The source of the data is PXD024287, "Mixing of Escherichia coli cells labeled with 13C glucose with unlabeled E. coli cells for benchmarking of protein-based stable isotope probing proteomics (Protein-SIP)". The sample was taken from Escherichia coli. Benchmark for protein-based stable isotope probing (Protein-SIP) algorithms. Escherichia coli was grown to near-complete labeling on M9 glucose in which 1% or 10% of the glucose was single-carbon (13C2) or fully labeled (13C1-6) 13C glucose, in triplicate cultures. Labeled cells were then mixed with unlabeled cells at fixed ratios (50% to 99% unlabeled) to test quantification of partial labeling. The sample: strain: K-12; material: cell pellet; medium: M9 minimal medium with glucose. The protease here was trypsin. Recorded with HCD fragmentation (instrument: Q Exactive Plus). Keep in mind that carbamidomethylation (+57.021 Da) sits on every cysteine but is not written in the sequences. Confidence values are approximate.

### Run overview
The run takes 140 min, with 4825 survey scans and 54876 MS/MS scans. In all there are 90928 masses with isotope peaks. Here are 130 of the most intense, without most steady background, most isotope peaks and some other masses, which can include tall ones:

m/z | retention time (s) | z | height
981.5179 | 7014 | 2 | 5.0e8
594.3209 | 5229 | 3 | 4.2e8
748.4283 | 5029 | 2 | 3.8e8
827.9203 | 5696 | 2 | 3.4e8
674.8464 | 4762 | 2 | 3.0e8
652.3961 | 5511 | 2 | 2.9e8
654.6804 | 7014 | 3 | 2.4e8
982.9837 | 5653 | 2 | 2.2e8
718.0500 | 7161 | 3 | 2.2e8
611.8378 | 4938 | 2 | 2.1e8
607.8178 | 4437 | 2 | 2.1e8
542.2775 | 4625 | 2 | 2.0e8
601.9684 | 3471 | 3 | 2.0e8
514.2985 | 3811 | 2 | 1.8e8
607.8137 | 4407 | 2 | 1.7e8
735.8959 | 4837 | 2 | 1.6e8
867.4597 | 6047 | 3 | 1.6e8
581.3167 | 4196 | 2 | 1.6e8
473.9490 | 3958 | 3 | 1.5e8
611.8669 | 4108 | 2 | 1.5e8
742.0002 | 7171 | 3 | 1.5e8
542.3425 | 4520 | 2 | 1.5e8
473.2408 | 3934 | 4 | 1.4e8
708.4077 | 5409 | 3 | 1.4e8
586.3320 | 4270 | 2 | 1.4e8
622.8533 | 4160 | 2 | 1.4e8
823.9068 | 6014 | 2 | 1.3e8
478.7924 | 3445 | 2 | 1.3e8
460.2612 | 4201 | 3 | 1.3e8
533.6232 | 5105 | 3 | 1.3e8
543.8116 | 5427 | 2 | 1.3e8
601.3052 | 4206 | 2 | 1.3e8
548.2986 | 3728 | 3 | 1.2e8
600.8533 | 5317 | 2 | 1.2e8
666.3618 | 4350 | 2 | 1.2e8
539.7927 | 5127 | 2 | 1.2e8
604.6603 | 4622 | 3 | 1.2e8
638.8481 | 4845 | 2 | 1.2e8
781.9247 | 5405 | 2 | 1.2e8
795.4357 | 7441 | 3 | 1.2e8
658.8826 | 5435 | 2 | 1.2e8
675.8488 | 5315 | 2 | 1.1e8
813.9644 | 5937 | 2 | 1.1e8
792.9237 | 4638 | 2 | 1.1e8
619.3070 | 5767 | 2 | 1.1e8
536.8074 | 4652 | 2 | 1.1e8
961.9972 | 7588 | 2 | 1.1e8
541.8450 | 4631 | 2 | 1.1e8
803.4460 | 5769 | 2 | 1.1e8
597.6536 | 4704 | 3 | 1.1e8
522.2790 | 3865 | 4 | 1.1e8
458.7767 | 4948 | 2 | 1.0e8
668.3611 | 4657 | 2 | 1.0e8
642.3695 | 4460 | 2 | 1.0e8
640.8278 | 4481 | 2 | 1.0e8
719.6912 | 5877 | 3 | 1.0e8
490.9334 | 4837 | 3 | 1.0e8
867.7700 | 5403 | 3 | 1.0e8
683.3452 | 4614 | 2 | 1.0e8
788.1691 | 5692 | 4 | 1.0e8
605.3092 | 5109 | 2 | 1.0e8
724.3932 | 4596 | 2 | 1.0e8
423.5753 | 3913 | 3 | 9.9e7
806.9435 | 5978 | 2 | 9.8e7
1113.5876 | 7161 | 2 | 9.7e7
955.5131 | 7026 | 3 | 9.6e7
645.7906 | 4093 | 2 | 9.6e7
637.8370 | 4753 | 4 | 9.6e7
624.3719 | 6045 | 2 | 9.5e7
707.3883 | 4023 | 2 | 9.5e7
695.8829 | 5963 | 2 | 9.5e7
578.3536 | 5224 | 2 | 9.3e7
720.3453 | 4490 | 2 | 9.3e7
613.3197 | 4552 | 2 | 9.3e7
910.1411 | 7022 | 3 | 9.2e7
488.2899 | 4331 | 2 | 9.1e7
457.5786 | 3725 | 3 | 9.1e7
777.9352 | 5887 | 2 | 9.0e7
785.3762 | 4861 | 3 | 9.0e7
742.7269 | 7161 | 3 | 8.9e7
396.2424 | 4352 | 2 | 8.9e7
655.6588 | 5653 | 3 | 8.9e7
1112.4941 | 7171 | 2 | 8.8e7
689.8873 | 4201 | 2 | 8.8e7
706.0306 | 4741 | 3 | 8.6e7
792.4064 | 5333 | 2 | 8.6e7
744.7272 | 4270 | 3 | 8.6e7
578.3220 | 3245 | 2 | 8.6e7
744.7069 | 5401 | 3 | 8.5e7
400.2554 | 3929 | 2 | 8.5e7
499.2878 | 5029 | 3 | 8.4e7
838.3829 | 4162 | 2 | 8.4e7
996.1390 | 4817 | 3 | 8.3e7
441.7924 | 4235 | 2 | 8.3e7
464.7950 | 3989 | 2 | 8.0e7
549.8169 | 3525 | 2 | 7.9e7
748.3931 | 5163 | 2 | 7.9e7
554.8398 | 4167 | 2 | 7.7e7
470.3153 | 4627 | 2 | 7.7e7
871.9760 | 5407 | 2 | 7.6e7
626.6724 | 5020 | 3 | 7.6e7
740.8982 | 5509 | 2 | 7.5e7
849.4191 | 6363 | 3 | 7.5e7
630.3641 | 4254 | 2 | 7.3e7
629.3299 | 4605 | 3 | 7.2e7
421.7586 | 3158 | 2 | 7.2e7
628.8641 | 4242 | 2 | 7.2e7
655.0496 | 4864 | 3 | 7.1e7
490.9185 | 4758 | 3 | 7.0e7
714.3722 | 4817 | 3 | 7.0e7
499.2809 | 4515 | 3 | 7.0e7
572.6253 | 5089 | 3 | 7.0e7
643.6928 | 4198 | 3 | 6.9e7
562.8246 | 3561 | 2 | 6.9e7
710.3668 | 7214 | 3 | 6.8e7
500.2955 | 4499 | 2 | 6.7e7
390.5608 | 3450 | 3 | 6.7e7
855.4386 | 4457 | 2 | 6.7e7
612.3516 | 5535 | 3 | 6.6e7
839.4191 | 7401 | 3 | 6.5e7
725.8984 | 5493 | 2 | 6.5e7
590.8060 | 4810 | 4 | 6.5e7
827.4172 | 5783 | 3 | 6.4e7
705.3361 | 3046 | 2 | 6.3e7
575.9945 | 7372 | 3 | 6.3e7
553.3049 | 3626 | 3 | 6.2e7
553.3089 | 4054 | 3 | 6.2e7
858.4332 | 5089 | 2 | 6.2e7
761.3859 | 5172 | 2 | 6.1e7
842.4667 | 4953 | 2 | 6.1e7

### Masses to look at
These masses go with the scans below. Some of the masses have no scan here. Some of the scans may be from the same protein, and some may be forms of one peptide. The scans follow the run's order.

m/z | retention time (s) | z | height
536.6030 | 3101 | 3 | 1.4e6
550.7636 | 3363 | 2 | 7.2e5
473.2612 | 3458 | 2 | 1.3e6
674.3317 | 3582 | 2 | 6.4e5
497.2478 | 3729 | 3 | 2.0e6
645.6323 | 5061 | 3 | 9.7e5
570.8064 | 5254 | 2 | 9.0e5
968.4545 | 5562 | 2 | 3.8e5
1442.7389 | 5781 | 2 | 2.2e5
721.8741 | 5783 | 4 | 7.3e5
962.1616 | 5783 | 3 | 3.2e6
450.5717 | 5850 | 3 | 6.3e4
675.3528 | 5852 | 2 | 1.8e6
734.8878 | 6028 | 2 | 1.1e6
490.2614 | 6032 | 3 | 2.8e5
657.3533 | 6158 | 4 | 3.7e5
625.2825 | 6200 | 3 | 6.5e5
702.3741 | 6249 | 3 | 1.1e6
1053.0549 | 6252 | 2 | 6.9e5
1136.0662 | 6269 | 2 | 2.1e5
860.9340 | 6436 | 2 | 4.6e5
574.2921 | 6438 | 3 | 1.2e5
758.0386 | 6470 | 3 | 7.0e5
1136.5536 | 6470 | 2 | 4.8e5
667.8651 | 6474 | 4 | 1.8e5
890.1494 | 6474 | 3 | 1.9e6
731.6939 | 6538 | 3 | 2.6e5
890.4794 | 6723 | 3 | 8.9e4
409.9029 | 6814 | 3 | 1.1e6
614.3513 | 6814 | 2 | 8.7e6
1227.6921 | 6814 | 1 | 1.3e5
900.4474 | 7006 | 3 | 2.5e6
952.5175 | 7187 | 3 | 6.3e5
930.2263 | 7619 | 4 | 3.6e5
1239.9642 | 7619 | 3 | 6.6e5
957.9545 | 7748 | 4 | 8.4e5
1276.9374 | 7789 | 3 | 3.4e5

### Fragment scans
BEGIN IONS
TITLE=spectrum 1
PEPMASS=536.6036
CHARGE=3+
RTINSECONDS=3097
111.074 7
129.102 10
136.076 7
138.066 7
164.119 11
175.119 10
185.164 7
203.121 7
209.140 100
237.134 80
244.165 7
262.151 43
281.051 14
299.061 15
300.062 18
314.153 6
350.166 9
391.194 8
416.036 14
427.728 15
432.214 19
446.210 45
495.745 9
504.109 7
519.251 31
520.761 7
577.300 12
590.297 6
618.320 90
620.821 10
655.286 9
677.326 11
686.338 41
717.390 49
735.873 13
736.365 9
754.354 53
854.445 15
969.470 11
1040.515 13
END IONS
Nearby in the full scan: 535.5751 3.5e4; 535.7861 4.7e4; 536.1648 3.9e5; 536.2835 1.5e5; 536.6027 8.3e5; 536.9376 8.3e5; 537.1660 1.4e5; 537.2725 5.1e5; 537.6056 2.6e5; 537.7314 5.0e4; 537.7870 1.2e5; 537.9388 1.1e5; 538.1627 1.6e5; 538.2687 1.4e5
Fragment annotation: 175.12: y1; 262.15: y2; 391.19: y3; 519.25: y4; 618.32: y5; 717.39: y6; 854.45: y7; 427.73: y7++; 969.47: y8; 1040.52: y9; 520.76: y9++; 577.30: y10++; 620.82: y11++; 686.34: y12++; 735.87: y13++; 237.13: b2; 754.35: b7; 446.21: b8++; 495.75: b9++; 677.33: y12-H2O++; 350.17: b3-H2O; 209.14: a2
First choice: HVMSIADHVVQESR
ID confidence: 0.99

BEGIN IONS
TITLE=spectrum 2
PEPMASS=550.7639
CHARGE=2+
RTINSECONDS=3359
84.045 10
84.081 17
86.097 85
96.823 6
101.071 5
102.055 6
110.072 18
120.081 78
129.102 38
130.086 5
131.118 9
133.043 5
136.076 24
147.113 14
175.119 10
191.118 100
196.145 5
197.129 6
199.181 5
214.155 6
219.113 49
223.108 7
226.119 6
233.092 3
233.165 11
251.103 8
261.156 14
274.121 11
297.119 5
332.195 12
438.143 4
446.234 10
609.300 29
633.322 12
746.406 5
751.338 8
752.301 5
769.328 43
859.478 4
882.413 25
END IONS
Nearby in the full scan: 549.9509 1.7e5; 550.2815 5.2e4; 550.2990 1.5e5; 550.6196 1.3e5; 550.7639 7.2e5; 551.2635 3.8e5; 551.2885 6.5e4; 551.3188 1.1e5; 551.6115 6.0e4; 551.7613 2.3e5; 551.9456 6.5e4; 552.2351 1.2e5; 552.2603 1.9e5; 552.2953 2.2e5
Fragment annotation: 147.11: y1; 261.16: y2; 446.23: y4; 609.30: y5; 882.41: y7; 219.11: b2; 332.20: b3; 769.33: b6; 129.10: y1-H2O; 130.09: y1-NH3; 752.30: b6-NH3; 191.12: a2; 274.12: internal LC; 438.14: internal CYN; 84.08: imm(K-NH3); 86.10: imm(L/I); 120.08: imm(F); 133.04: imm(C(cam)); 136.08: imm(Y)
First choice: AFLCYNANK
ID confidence: 0.99

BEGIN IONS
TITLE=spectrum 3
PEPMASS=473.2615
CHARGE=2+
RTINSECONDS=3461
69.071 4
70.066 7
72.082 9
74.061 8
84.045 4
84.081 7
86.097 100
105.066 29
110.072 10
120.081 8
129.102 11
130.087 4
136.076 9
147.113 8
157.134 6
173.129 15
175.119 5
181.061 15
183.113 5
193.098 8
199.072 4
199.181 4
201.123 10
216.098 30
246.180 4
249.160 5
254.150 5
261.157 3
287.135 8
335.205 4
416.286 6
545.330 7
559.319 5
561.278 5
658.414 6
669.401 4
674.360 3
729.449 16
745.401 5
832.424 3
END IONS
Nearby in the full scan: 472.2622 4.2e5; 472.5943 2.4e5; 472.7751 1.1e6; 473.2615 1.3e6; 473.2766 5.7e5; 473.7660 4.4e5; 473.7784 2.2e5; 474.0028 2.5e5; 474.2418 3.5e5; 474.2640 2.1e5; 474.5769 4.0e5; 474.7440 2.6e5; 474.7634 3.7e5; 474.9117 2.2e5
Fragment annotation: 147.11: y1; 261.16: y2; 561.28: y4; 674.36: y5; 745.40: y6; 832.42: y7; 201.12: b2; 129.10: y1-H2O; 130.09: y1-NH3; 183.11: b2-H2O; 254.15: b3-H2O; 173.13: a2; 84.08: imm(K-NH3); 86.10: imm(L/I)
First choice: ISAINWNK
ID confidence: 0.99
Looks chimeric with: SQAIEGLVK (2+, m/z 472.77): 216.10: b2; 246.18: y2; 287.14: b3; 416.29: y4; 545.33: y5; 658.41: y6; 729.45: y7

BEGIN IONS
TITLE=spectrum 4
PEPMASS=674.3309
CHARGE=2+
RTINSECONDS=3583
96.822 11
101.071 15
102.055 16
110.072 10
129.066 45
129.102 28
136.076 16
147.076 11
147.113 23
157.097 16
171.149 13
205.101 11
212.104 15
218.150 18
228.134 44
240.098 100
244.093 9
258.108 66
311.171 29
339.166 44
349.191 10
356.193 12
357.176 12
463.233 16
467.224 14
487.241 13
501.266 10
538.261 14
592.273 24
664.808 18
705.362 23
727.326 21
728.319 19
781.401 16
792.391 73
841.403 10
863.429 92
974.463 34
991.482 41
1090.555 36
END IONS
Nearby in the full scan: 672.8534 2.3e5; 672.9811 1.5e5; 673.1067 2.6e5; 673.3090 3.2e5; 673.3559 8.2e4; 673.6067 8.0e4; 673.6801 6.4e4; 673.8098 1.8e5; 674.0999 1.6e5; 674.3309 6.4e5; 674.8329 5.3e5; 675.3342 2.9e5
Fragment annotation: 147.11: y1; 218.15: y2; 349.19: y3; 463.23: y4; 592.27: y5; 705.36: y6; 792.39: y7; 863.43: y8; 991.48: y9; 1090.56: y10; 258.11: b2; 357.18: b3; 129.10: y1-H2O; 974.46: y9-NH3; 487.24: y9-H2O++; 240.10: b2-H2O; 339.17: b3-H2O; 467.22: b4-H2O; 538.26: b5-H2O; 102.06: a1; 228.13: internal QV; 244.09: internal EN; 356.19: internal QVQ; 101.07: imm(Q)
First choice: EQVQASLENMAK
ID confidence: 0.99

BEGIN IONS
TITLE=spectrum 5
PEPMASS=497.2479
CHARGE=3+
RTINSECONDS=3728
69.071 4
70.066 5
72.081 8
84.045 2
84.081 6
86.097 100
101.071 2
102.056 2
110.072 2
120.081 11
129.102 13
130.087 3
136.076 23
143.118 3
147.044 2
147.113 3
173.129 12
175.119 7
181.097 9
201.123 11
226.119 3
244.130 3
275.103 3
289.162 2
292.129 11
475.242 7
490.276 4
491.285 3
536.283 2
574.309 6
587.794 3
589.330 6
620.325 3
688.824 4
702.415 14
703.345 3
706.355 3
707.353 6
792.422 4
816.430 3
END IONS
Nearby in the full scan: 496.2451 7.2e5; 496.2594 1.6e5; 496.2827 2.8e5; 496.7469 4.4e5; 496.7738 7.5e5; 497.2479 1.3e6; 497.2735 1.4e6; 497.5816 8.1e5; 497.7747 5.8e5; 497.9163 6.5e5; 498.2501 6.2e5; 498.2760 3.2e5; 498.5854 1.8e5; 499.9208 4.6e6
Fragment annotation: 175.12: y1; 289.16: y2; 475.24: y3; 574.31: y4; 703.35: y5; 816.43: y6; 587.79: y9++; 688.82: y11++; 201.12: b2; 173.13: a2; 244.13: internal DK; 72.08: imm(V); 84.05: imm(E-H2O); 84.08: imm(K-NH3); 86.10: imm(L/I); 102.06: imm(E)
First choice: ISDDKDLEVWNR
ID confidence: 0.99

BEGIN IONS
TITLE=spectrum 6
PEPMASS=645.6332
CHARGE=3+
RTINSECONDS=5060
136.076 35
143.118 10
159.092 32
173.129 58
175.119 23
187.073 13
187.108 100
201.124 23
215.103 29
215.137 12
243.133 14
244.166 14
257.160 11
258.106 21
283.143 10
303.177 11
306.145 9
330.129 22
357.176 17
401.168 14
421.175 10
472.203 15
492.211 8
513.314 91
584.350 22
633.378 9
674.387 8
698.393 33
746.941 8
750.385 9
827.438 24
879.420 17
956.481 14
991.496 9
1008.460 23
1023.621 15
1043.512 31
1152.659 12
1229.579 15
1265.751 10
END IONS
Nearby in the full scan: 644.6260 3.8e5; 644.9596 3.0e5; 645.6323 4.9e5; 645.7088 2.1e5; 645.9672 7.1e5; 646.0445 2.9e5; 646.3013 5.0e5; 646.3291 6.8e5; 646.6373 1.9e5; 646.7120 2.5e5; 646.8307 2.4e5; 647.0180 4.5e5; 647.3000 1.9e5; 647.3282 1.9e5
Fragment annotation: 175.12: y1; 303.18: y2; 513.31: y4; 257.16: y4++; 584.35: y5; 698.39: y6; 827.44: y7; 956.48: y8; 1043.51: y9; 1229.58: y10; 215.10: b2; 330.13: b3; 401.17: b4; 472.20: b5; 187.11: a2; 187.07: internal DA; 258.11: internal DAA; 306.15: internal AAY; 357.18: internal VDAA; 136.08: imm(Y); 159.09: imm(W)
First choice: DVDAAYAWSEENAPLQR
ID confidence: 0.99

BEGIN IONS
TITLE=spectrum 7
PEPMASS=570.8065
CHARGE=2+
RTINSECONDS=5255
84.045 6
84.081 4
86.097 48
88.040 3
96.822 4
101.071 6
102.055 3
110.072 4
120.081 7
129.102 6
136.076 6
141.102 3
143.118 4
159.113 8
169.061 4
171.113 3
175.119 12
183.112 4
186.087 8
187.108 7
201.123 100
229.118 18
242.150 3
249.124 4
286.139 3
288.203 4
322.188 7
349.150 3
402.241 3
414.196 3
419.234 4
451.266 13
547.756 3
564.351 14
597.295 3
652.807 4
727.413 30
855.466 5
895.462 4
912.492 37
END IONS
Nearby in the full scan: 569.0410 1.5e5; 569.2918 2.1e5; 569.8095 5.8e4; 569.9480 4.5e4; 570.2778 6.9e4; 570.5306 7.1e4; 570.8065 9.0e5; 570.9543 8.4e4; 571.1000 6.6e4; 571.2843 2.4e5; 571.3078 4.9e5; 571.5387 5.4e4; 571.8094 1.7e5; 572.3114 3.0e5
Fragment annotation: 175.12: y1; 288.20: y2; 451.27: y3; 564.35: y4; 727.41: y5; 855.47: y6; 912.49: y7; 229.12: b2; 286.14: b3; 414.20: b4; 895.46: y7-NH3; 88.04: a1; 201.12: a2; 143.12: internal IG-CO; 171.11: internal IG; 186.09: internal GQ; 349.15: internal GQY; 84.05: imm(Q-NH3); 86.10: imm(L/I); 101.07: imm(Q); 136.08: imm(Y)
First choice: DIGQYIYLR
ID confidence: 0.99

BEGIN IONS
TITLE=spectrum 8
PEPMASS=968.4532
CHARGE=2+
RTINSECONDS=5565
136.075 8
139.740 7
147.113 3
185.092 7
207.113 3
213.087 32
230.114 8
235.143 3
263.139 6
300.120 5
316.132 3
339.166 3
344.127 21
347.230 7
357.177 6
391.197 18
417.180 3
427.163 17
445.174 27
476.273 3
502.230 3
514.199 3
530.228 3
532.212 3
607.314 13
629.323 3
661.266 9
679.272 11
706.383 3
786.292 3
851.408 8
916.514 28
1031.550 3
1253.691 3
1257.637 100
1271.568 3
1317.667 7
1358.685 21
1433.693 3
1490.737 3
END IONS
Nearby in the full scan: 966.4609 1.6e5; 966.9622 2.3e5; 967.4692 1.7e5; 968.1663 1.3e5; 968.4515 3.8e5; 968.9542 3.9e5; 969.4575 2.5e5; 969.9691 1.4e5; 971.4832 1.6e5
Fragment annotation: 147.11: y1; 347.23: y3; 476.27: y4; 607.31: y5; 706.38: y6; 916.51: y8; 1031.55: y9; 1257.64: y11; 629.32: y11++; 1358.69: y12; 851.41: y15++; 679.27: b6; 661.27: b6-H2O; 207.11: a2; 185.09: internal SP; 213.09: internal PD; 300.12: internal SPD; 344.13: internal PDM; 445.17: internal PDMT
First choice: FSPDMTPEDPIVMESIK
ID confidence: 0.99

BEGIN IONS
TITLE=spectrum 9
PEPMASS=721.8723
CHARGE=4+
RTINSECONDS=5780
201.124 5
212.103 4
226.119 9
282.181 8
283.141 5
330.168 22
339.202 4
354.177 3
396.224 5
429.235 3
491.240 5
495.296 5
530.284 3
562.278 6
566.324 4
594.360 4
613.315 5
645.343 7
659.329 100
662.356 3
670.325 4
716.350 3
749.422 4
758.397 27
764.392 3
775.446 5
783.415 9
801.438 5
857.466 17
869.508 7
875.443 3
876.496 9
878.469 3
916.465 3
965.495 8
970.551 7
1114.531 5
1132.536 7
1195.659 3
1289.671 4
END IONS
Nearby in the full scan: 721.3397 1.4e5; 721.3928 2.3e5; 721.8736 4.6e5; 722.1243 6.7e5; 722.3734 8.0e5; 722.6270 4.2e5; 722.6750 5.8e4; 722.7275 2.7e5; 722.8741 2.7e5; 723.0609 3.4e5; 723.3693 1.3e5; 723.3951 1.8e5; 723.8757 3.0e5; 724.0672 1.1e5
Fragment annotation: 491.24: y4; 562.28: y5; 659.33: y6; 330.17: y6++; 758.40: y7; 857.47: y8; 970.55: y9; 1195.66: y11; 201.12: b2; 429.24: b4; 530.28: b5; 801.44: b8; 916.47: b9; 1132.54: b11; 282.18: b3-H2O; 613.32: b6-H2O; 1114.53: b11-H2O; 226.12: internal PQ; 283.14: internal GPQ; 339.20: internal PQL; 354.18: internal QAGP; 396.22: internal GPQL
First choice: VTVETTGIDSEITSQAGPQLVVPAMNAR
ID confidence: 0.99

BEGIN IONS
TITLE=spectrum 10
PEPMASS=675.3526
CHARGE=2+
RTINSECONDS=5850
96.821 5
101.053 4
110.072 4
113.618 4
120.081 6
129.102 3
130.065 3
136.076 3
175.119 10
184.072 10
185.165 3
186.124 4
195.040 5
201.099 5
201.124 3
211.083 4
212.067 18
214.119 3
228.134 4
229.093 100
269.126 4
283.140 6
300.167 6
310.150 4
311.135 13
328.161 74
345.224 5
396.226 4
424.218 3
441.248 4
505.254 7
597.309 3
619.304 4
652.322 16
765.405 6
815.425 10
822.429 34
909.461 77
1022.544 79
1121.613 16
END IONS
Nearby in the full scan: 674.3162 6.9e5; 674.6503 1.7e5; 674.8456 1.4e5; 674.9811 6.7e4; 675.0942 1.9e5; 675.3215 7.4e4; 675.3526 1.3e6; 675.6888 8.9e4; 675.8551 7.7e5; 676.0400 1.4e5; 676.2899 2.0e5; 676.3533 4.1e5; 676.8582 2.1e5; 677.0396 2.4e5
Fragment annotation: 175.12: y1; 345.22: y3; 505.25: y4; 652.32: y5; 765.41: y6; 822.43: y7; 909.46: y8; 1022.54: y9; 1121.61: y10; 229.09: b2; 328.16: b3; 441.25: b4; 211.08: b2-H2O; 212.07: b2-NH3; 310.15: b3-H2O; 311.14: b3-NH3; 424.22: b4-NH3; 201.10: a2; 300.17: a3; 186.12: internal NV-CO; 201.12: internal LS; 214.12: internal NV; 120.08: imm(F)
First choice: NNVLSGLFCGLR
ID confidence: 0.99

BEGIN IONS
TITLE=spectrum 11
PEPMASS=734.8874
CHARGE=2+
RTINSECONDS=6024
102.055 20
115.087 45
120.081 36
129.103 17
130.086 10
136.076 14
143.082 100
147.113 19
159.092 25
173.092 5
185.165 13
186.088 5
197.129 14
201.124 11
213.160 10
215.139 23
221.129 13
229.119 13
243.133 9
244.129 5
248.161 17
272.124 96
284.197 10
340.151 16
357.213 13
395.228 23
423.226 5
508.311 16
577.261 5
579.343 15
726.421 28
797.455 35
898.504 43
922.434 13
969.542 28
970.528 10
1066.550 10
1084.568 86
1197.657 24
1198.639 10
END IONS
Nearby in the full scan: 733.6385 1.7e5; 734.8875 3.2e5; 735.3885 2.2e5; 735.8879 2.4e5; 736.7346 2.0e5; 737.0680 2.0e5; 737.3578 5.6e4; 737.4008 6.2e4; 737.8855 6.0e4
Fragment annotation: 147.11: y1; 248.16: y2; 395.23: y3; 508.31: y4; 579.34: y5; 726.42: y6; 797.46: y7; 898.50: y8; 969.54: y9; 1084.57: y10; 1197.66: y11; 143.08: b2; 272.12: b3; 129.10: y1-H2O; 130.09: y1-NH3; 1066.55: y10-H2O; 115.09: a2; 244.13: a3; 173.09: internal AT; 201.12: internal ID-CO; 215.14: internal EI-CO; 229.12: internal ID; 243.13: internal EI; 102.06: imm(E); 120.08: imm(F)
First choice: AAEIDATAFALFTK
ID confidence: 0.99

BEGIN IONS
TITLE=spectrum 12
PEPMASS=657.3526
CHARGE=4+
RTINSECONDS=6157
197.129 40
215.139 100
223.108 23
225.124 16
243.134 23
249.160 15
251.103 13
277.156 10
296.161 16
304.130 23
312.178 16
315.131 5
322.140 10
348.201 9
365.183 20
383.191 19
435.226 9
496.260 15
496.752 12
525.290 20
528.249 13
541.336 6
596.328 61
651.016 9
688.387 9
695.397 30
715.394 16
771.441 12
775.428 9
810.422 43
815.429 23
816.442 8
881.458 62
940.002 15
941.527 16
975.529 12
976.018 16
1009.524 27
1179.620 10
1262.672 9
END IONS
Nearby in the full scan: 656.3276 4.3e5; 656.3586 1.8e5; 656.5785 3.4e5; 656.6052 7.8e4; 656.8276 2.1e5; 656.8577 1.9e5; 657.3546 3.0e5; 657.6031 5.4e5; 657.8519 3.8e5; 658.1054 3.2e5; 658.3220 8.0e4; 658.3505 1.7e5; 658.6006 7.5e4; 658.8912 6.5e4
Fragment annotation: 312.18: y2; 525.29: y4; 596.33: y5; 695.40: y6; 348.20: y6++; 810.42: y7; 881.46: y8; 1009.52: y9; 1179.62: y11; 775.43: y14++; 940.00: y17++; 975.53: y18++; 688.39: y19+++; 243.13: b2; 496.26: y9-H2O++; 496.75: y9-NH3++; 225.12: b2-H2O; 296.16: b3-H2O; 383.19: b4-H2O; 215.14: a2; 223.11: internal SY-CO; 249.16: internal YL-CO; 251.10: internal SY; 277.16: internal YL; 304.13: internal ASY-H2O; 315.13: internal QAD; 322.14: internal ASY; 435.23: internal IASY
First choice: EIASYLASELKELGIQADVANVHR
ID confidence: 0.99

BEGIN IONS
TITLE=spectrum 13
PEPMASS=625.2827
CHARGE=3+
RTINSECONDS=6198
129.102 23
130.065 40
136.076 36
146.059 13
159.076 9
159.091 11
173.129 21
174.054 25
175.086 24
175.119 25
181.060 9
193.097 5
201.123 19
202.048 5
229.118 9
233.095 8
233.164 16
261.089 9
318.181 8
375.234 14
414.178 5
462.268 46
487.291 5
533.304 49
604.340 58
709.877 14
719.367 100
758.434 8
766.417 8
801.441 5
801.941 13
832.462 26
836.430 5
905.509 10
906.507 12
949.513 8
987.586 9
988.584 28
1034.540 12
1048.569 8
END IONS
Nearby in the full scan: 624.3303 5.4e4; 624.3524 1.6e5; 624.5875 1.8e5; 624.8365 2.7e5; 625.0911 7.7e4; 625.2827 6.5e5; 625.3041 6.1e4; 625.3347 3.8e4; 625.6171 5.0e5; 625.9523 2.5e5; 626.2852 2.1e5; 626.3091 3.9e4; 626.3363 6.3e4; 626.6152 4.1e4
Fragment annotation: none
First choice: unknown

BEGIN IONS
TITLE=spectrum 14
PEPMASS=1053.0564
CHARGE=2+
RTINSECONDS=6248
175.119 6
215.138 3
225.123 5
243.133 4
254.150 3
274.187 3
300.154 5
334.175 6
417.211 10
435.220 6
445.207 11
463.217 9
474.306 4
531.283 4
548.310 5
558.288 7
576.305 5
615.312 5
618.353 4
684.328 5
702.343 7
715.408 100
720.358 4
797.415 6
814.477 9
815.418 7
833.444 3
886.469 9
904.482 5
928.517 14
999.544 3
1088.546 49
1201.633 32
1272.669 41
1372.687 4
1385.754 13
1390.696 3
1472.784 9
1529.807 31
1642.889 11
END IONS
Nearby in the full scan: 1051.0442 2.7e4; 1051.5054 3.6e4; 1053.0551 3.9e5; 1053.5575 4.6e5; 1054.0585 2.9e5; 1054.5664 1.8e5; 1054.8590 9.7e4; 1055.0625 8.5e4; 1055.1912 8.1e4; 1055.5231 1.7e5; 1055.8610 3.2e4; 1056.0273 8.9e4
Fragment annotation: 175.12: y1; 274.19: y2; 474.31: y4; 618.35: y6; 715.41: y7; 814.48: y8; 928.52: y9; 1088.55: y10; 1201.63: y11; 1272.67: y12; 1385.75: y13; 1472.78: y14; 1529.81: y15; 1642.89: y16; 243.13: b2; 300.15: b3; 463.22: b4; 576.31: b5; 720.36: b7; 833.44: b8; 904.48: b9; 1390.70: b13; 225.12: b2-H2O; 445.21: b4-H2O; 558.29: b5-H2O; 615.31: b6-H2O; 702.34: b7-H2O; 886.47: b9-H2O; 999.54: b10-H2O; 1372.69: b13-H2O; 215.14: a2; 435.22: a4; 548.31: a5; 254.15: internal VPG; 334.18: internal LGY
First choice: ELGYLGSLAICNVPGSSLVR
ID confidence: 0.99

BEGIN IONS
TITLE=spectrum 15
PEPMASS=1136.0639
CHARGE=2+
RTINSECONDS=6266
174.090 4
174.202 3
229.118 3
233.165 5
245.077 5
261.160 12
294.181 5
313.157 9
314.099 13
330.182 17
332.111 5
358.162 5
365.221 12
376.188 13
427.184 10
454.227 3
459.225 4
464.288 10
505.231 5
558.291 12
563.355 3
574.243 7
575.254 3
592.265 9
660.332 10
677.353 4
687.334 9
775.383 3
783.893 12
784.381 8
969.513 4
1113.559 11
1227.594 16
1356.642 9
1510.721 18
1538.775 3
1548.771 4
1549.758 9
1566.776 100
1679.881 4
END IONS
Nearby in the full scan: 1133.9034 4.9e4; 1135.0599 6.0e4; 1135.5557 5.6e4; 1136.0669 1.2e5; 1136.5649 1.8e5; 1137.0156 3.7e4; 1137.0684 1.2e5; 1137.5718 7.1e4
Fragment annotation: 294.18: y2; 365.22: y3; 464.29: y4; 563.36: y5; 969.51: y8; 1113.56: y10; 1227.59: y11; 1356.64: y12; 1566.78: y14; 783.89: y14++; 1679.88: y15; 261.16: b2; 376.19: b3; 505.23: b4; 592.27: b5; 1548.77: y14-H2O; 1549.76: y14-NH3; 775.38: y14-NH3++; 574.24: b5-H2O; 687.33: b6-H2O; 784.38: b7-H2O; 233.17: a2; 229.12: internal LD; 245.08: internal DE; 314.10: internal DES-H2O; 332.11: internal DES; 358.16: internal LDE; 454.23: internal PLEN
First choice: FLDESLPLENGSYQDVVAFK
ID confidence: 0.99

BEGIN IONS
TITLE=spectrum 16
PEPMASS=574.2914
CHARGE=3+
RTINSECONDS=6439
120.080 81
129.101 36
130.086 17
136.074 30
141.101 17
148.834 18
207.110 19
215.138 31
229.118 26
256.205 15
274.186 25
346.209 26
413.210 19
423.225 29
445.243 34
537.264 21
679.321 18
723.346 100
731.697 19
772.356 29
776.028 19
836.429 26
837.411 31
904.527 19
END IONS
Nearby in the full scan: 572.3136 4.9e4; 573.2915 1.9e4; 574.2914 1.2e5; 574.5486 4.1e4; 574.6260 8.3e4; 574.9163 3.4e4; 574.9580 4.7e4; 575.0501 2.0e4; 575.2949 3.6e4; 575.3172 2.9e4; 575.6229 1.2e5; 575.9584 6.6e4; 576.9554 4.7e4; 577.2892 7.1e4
Fragment annotation: 423.23: y3; 537.26: y4; 723.35: y5; 836.43: y6; 445.24: b4; 772.36: b7; 129.10: y1-H2O; 130.09: y1-NH3; 141.10: a2; 229.12: internal DI; 120.08: imm(F); 136.07: imm(Y)
First choice: APLYPDDILWNFEK
ID confidence: 0.90

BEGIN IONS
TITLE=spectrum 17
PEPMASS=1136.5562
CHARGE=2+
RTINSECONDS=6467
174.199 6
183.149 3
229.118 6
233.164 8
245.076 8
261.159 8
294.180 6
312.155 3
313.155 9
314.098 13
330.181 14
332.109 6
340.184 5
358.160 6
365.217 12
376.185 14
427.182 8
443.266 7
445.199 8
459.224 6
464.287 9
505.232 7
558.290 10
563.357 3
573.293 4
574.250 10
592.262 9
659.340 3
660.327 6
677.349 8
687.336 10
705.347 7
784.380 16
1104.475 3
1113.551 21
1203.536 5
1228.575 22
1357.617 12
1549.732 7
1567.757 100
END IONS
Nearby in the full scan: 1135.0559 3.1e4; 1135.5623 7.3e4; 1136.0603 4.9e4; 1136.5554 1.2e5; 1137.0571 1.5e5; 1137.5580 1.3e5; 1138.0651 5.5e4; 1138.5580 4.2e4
Against scan 15, this peptide measures about 0.98 Da heavier. Recurring here: that scan's b3, b4, b5, y2, y3, y4, y5 and y10. Shifted by that mass, divided by the ion's charge: scan 15's y11 to 1228.58, y12 to 1357.62, y14 to 1567.76, y14++ to 784.38.
Fragment annotation: 294.18: y2; 365.22: y3; 464.29: y4; 563.36: y5; 1113.55: y10; 1228.58: y11; 1357.62: y12; 1567.76: y14; 784.38: y14++; 261.16: b2; 376.19: b3; 505.23: b4; 592.26: b5; 705.35: b6; 1549.73: y14-H2O; 574.25: b5-H2O; 687.34: b6-H2O; 233.16: a2; 677.35: a6; 229.12: internal LD; 245.08: internal DE; 314.10: internal DES-H2O; 332.11: internal DES; 340.18: internal PLE; 358.16: internal LDE
First choice: FLDESLPLEN(deam)GSYQDVVAFK
ID confidence: 0.99

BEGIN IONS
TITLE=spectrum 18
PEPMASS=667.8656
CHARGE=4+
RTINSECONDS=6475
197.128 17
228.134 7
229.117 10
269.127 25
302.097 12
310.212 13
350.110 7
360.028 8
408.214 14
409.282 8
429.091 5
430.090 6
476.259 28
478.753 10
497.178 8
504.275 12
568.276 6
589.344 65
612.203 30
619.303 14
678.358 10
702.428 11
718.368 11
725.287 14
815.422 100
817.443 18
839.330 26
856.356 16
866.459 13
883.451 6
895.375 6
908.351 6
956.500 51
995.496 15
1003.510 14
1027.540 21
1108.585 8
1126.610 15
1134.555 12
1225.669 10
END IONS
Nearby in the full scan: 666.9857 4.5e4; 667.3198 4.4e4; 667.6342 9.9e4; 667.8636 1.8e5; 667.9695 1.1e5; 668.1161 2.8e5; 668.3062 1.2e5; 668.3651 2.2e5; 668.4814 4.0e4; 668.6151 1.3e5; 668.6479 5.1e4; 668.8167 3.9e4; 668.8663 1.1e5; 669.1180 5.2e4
Fragment annotation: 956.50: y8; 478.75: y8++; 1027.54: y9; 1126.61: y10; 1225.67: y11; 476.26: b5; 589.34: b6; 702.43: b7; 817.44: b8; 1003.51: b10; 1134.56: b11; 1108.59: y10-H2O; 302.10: internal DAD; 310.21: internal PVI; 409.28: internal PVIV
First choice: HGPLALIDADMPVIVVAPNNELLEK
ID confidence: 0.90

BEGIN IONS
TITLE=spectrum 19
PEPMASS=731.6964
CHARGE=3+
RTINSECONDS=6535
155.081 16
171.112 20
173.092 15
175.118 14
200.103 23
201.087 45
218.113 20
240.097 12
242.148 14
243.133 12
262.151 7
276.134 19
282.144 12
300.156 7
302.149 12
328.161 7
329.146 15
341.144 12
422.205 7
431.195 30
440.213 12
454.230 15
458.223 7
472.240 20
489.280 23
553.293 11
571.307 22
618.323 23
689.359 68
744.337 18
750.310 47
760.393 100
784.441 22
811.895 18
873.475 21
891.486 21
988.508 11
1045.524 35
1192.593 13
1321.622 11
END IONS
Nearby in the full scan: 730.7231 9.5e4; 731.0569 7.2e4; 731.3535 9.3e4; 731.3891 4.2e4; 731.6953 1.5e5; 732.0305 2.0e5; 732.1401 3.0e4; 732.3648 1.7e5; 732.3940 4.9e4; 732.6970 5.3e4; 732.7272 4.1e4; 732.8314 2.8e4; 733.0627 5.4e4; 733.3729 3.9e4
Fragment annotation: 175.12: y1; 262.15: y2; 489.28: y4; 618.32: y5; 689.36: y6; 760.39: y7; 873.48: y8; 988.51: y9; 1045.52: y10; 1192.59: y11; 1321.62: y12; 811.90: y15++; 201.09: b2; 300.16: b3; 458.22: b5; 571.31: b6; 282.14: b3-H2O; 440.21: b5-H2O; 553.29: b6-H2O; 173.09: a2; 155.08: internal PG; 171.11: internal AV; 302.15: internal PGF; 431.20: internal PGFE
First choice: EAVSALPGFEFGDIAAENLSR
ID confidence: 0.99

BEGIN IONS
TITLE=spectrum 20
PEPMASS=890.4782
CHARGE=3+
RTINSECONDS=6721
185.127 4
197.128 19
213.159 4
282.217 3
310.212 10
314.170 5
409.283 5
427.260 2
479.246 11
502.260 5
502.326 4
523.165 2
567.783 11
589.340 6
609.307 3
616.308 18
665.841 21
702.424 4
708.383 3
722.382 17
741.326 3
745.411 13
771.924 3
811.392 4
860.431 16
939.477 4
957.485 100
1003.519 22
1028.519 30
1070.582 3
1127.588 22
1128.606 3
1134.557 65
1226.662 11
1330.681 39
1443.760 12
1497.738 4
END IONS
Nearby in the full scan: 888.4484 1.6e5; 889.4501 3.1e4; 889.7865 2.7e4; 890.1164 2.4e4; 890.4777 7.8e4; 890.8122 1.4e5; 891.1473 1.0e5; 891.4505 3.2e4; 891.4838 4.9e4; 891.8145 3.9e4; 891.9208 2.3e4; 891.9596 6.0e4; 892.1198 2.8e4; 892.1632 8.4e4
Compared with scan 18, this peptide measures about 0.98 Da heavier. The peaks in common include that scan's b6, b7, b10 and b11. Moved by the same mass, divided by the ion's charge: that scan's y8 to 957.49, y8++ to 479.25, y9 to 1028.52, y10 to 1127.59, y11 to 1226.66.
Fragment annotation: 502.33: y4; 745.41: y6; 860.43: y7; 957.49: y8; 479.25: y8++; 1028.52: y9; 1127.59: y10; 1226.66: y11; 589.34: b6; 702.42: b7; 1003.52: b10; 502.26: b10++; 1134.56: b11; 567.78: b11++; 616.31: b12++; 1330.68: b13; 665.84: b13++; 1443.76: b14; 722.38: b14++; 771.92: b15++; 939.48: y8-H2O; 185.13: internal LA; 197.13: internal PV; 213.16: internal VI; 310.21: internal PVI
First choice: HGPLALIDADMPVIVVAPN(deam)NELLEK
ID confidence: 0.90
Could also be: HGPLALIDADMPVIVVAPNN(deam)ELLEK 0.05

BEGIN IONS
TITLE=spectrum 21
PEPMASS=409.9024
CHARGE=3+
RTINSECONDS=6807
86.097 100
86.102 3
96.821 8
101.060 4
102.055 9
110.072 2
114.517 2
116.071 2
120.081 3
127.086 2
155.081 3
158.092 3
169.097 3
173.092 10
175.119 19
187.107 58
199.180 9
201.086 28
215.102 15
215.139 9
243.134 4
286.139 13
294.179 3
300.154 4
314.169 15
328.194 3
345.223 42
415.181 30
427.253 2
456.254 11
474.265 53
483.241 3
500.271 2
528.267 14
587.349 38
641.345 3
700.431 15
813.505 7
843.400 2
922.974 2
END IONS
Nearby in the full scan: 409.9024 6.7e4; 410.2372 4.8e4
Fragment annotation: 175.12: y1; 345.22: y3; 474.27: y4; 587.35: y5; 294.18: y5++; 700.43: y6; 813.51: y7; 215.10: b2; 286.14: b3; 415.18: b4; 528.27: b5; 641.35: b6; 158.09: y1-NH3; 328.19: y3-NH3; 456.25: y4-H2O; 187.11: a2; 500.27: a5; 173.09: internal AE-CO; 201.09: internal AE; 215.14: internal EI-CO; 243.13: internal EI; 300.15: internal VAE; 314.17: internal AEI; 427.25: internal AEIL; 86.10: imm(L/I); 102.06: imm(E)
First choice: DVAEILLEGLR
ID confidence: 0.99

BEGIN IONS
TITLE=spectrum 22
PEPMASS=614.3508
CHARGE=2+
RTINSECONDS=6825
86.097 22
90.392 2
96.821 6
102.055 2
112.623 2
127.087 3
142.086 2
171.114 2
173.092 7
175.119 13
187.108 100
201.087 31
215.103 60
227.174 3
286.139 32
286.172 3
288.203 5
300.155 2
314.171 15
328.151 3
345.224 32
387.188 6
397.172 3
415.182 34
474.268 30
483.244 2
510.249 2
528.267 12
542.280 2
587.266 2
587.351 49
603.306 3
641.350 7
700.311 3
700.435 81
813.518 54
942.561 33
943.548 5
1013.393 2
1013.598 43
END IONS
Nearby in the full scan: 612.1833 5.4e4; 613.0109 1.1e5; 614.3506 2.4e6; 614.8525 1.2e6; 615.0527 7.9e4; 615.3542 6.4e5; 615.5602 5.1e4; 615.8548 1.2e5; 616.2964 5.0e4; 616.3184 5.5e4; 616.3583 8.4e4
The same neutral mass as scan 21, in a different charge state and at about the same time. The peaks in common include that scan's b5, b6, y1, y3, y4, y5, y6 and y7.
Fragment annotation: 175.12: y1; 288.20: y2; 345.22: y3; 474.27: y4; 587.35: y5; 700.44: y6; 813.52: y7; 942.56: y8; 1013.60: y9; 215.10: b2; 286.14: b3; 415.18: b4; 528.27: b5; 641.35: b6; 397.17: b4-H2O; 187.11: a2; 387.19: a4; 171.11: internal VA; 173.09: internal AE-CO; 201.09: internal AE; 227.17: internal IL; 300.16: internal VAE; 314.17: internal AEI; 86.10: imm(L/I); 102.06: imm(E)
First choice: DVAEILLEGLR
ID confidence: 0.99

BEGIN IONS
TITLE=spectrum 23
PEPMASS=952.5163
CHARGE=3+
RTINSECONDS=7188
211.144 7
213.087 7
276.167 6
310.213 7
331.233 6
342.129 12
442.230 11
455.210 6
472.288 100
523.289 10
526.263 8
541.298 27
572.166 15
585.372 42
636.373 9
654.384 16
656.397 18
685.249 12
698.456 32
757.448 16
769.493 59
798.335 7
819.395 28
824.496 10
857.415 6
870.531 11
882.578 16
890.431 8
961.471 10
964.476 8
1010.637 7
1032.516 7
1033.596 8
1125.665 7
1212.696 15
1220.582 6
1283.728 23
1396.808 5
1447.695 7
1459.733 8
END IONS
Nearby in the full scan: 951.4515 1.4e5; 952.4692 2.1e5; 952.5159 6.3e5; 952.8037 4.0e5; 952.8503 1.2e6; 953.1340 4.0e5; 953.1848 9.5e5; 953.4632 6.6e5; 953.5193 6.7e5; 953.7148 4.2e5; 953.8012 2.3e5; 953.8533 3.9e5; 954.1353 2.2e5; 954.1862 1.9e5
Fragment annotation: 276.17: y2; 472.29: y4; 585.37: y5; 698.46: y6; 769.49: y7; 882.58: y8; 1010.64: y9; 1125.67: y10; 1212.70: y11; 1283.73: y12; 1396.81: y13; 442.23: b5; 541.30: b6; 654.38: b7; 1459.73: b15; 523.29: b6-H2O; 636.37: b7-H2O; 211.14: internal PL; 310.21: internal PLV
First choice: SGSPLVIGLGMGENFIASDQLALLPVTR
ID confidence: 0.99

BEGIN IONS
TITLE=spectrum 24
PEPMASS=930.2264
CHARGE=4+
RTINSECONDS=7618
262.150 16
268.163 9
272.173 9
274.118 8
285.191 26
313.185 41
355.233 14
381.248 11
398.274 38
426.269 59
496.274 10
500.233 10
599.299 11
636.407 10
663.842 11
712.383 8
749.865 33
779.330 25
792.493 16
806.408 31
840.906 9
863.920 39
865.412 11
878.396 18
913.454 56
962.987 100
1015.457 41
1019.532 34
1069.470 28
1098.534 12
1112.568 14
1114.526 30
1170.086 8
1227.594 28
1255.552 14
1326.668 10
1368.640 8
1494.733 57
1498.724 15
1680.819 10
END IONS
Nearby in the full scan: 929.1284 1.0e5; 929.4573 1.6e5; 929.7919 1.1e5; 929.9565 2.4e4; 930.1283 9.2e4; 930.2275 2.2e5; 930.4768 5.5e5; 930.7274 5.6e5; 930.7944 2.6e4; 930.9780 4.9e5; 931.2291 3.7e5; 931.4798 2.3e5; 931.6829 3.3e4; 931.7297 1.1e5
Fragment annotation: 262.15: y2; 779.33: y6; 878.40: y7; 1015.46: y8; 1114.53: y9; 1326.67: y11; 663.84: y11++; 1498.72: y13; 749.87: y13++; 806.41: y14++; 863.92: y15++; 913.45: y16++; 962.99: y17++; 1019.53: y18++; 1112.57: y19++; 1170.09: y20++; 313.19: b4; 426.27: b5; 636.41: b7; 792.49: b9; 1494.73: b16; 1680.82: b17; 285.19: a4; 398.27: a5; 268.16: internal PLG; 355.23: internal AGLL; 381.25: internal GLLP; 496.27: internal PLGVE
First choice: AAGLLPLGVEGENSADWIVVDLGDVIVHVMQEESR
ID confidence: 0.99

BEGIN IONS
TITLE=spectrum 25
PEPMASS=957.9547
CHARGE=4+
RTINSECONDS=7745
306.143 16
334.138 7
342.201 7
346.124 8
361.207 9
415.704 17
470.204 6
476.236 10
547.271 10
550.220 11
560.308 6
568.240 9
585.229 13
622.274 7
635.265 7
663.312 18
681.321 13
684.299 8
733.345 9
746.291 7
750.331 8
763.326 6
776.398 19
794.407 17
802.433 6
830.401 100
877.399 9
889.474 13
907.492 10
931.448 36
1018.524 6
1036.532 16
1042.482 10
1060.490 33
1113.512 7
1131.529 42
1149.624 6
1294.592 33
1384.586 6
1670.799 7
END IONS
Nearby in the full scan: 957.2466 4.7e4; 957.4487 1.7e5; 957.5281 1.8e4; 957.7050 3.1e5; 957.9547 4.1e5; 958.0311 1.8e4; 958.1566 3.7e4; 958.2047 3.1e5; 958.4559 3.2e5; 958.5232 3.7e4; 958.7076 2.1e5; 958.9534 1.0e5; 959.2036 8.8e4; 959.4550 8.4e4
Fragment annotation: 361.21: y3; 476.24: y4; 547.27: y5; 733.35: y6; 830.40: y7; 415.70: y7++; 931.45: y8; 1060.49: y9; 1131.53: y10; 1294.59: y11; 306.14: b3; 568.24: b5; 681.32: b6; 794.41: b7; 907.49: b8; 1036.53: b9; 1149.62: b10; 1670.80: b14; 1042.48: y9-H2O; 1113.51: y10-H2O; 550.22: b5-H2O; 663.31: b6-H2O; 776.40: b7-H2O; 889.47: b8-H2O; 1018.52: b9-H2O; 334.14: internal AFD; 342.20: internal DLL; 346.12: internal TDE; 470.20: internal PWAD; 585.23: internal PWADD; 684.30: internal PWADDV
First choice: SFAFDLLLELYDNELQYTDELYAETPWADDVK at M+2
ID confidence: 0.98

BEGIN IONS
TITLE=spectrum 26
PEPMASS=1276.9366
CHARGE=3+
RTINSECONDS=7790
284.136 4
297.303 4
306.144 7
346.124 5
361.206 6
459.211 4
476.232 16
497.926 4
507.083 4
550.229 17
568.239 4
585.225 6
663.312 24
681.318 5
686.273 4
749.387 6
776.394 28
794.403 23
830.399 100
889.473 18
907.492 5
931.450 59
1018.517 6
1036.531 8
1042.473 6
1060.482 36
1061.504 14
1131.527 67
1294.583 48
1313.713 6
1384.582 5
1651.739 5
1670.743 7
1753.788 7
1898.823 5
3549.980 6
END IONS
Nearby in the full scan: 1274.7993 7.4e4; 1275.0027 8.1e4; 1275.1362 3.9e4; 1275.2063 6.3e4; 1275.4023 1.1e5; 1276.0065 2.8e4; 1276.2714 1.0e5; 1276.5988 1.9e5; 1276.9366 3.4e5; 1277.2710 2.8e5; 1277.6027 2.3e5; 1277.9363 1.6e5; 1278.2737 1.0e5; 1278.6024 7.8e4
Fragment annotation: 361.21: y3; 476.23: y4; 830.40: y7; 931.45: y8; 1060.48: y9; 1131.53: y10; 1294.58: y11; 1651.74: y14; 306.14: b3; 568.24: b5; 681.32: b6; 794.40: b7; 907.49: b8; 1036.53: b9; 459.21: y4-NH3; 1042.47: y9-H2O; 1898.82: y16-NH3; 550.23: b5-H2O; 663.31: b6-H2O; 776.39: b7-H2O; 889.47: b8-H2O; 1018.52: b9-H2O; 284.14: internal PW; 346.12: internal TDE; 585.23: internal PWADD
First choice: SFAFDLLLELYDNELQYTDELYAETPWADDVK at M+2
ID confidence: 0.90

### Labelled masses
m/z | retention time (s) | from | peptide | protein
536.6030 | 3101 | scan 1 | HVMSIADHVVQESR | rsfS
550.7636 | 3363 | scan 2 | AFLCYNANK | nrdF
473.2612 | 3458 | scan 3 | ISAINWNK | nrdF
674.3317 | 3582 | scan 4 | EQVQASLENMAK | glcB
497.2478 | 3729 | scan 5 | ISDDKDLEVWNR | nrdF
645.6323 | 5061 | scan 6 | DVDAAYAWSEENAPLQR | nrdF
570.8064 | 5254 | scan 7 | DIGQYIYLR | ubiI
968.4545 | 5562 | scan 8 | FSPDMTPEDPIVMESIK | btuE
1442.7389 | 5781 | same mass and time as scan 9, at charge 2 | VTVETTGIDSEITSQAGPQLVVPAMNAR | glcB
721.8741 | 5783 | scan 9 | VTVETTGIDSEITSQAGPQLVVPAMNAR | glcB
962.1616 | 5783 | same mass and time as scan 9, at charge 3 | VTVETTGIDSEITSQAGPQLVVPAMNAR | glcB
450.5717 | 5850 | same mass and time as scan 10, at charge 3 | NNVLSGLFCGLR | glcB
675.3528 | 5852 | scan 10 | NNVLSGLFCGLR | glcB
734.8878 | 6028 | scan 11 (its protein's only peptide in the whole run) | AAEIDATAFALFTK | nfo (rests on one peptide)
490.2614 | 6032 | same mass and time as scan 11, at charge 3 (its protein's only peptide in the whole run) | AAEIDATAFALFTK | nfo (rests on one peptide)
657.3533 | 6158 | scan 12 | EIASYLASELKELGIQADVANVHR | hemG
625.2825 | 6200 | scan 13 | no label | -
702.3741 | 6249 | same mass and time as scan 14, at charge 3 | ELGYLGSLAICNVPGSSLVR | glmS
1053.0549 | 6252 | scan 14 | ELGYLGSLAICNVPGSSLVR | glmS
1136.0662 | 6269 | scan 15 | FLDESLPLENGSYQDVVAFK | glcB
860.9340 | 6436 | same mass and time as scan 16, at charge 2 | APLYPDDILWNFEK | btuE
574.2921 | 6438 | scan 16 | APLYPDDILWNFEK | btuE
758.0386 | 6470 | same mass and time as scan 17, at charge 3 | FLDESLPLEN(deam)GSYQDVVAFK | glcB
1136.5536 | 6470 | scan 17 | FLDESLPLEN(deam)GSYQDVVAFK | glcB
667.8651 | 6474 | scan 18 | HGPLALIDADMPVIVVAPNNELLEK | glmS
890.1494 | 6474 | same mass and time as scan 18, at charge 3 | HGPLALIDADMPVIVVAPNNELLEK | glmS
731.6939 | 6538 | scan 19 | EAVSALPGFEFGDIAAENLSR | yfhM
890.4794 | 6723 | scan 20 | HGPLALIDADMPVIVVAPN(deam)NELLEK (site uncertain) | glmS
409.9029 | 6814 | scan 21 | DVAEILLEGLR | glmS
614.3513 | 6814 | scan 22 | DVAEILLEGLR | glmS
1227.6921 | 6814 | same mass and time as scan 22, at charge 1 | DVAEILLEGLR | glmS
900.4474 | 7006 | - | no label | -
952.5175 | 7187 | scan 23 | SGSPLVIGLGMGENFIASDQLALLPVTR | glmS
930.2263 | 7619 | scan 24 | AAGLLPLGVEGENSADWIVVDLGDVIVHVMQEESR | rsfS
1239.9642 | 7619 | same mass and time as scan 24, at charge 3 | AAGLLPLGVEGENSADWIVVDLGDVIVHVMQEESR | rsfS
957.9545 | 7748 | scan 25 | SFAFDLLLELYDNELQYTDELYAETPWADDVK at M+2 | nrdF
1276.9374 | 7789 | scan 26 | SFAFDLLLELYDNELQYTDELYAETPWADDVK at M+2 | nrdF

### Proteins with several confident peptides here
- Scans 1 and 24: 2 peptides of Ribosomal silencing factor RsfS (rsfS, P0AAT6). These scans cover residues 47-95 of its 105 residues.
- Scans 2, 3, 5, 6, 25 and 26: 5 peptides of Ribonucleoside-diphosphate reductase 2 subunit beta (nrdF, P37146). These scans cover residues 6-25, 117-133 and 220-260 of its 319 residues.
- Scans 4, 9, 10, 15 and 17: 4 peptides of Malate synthase G (glcB, P37330). These scans cover residues 98-125, 173-192, 488-499 and 654-665 of its 723 residues.
- Scans 8 and 16: 2 peptides of Thioredoxin/glutathione peroxidase BtuE (btuE, P06610). These scans cover residues 136-149 and 162-178 of its 183 residues.
- Scans 14, 18, 20, 21, 22 and 23: 4 peptides of Glutamine--fructose-6-phosphate aminotransferase [isomerizing] (glmS, Q8XEG2). These scans cover residues 12-22, 175-202, 365-384 and 505-529 of its 609 residues.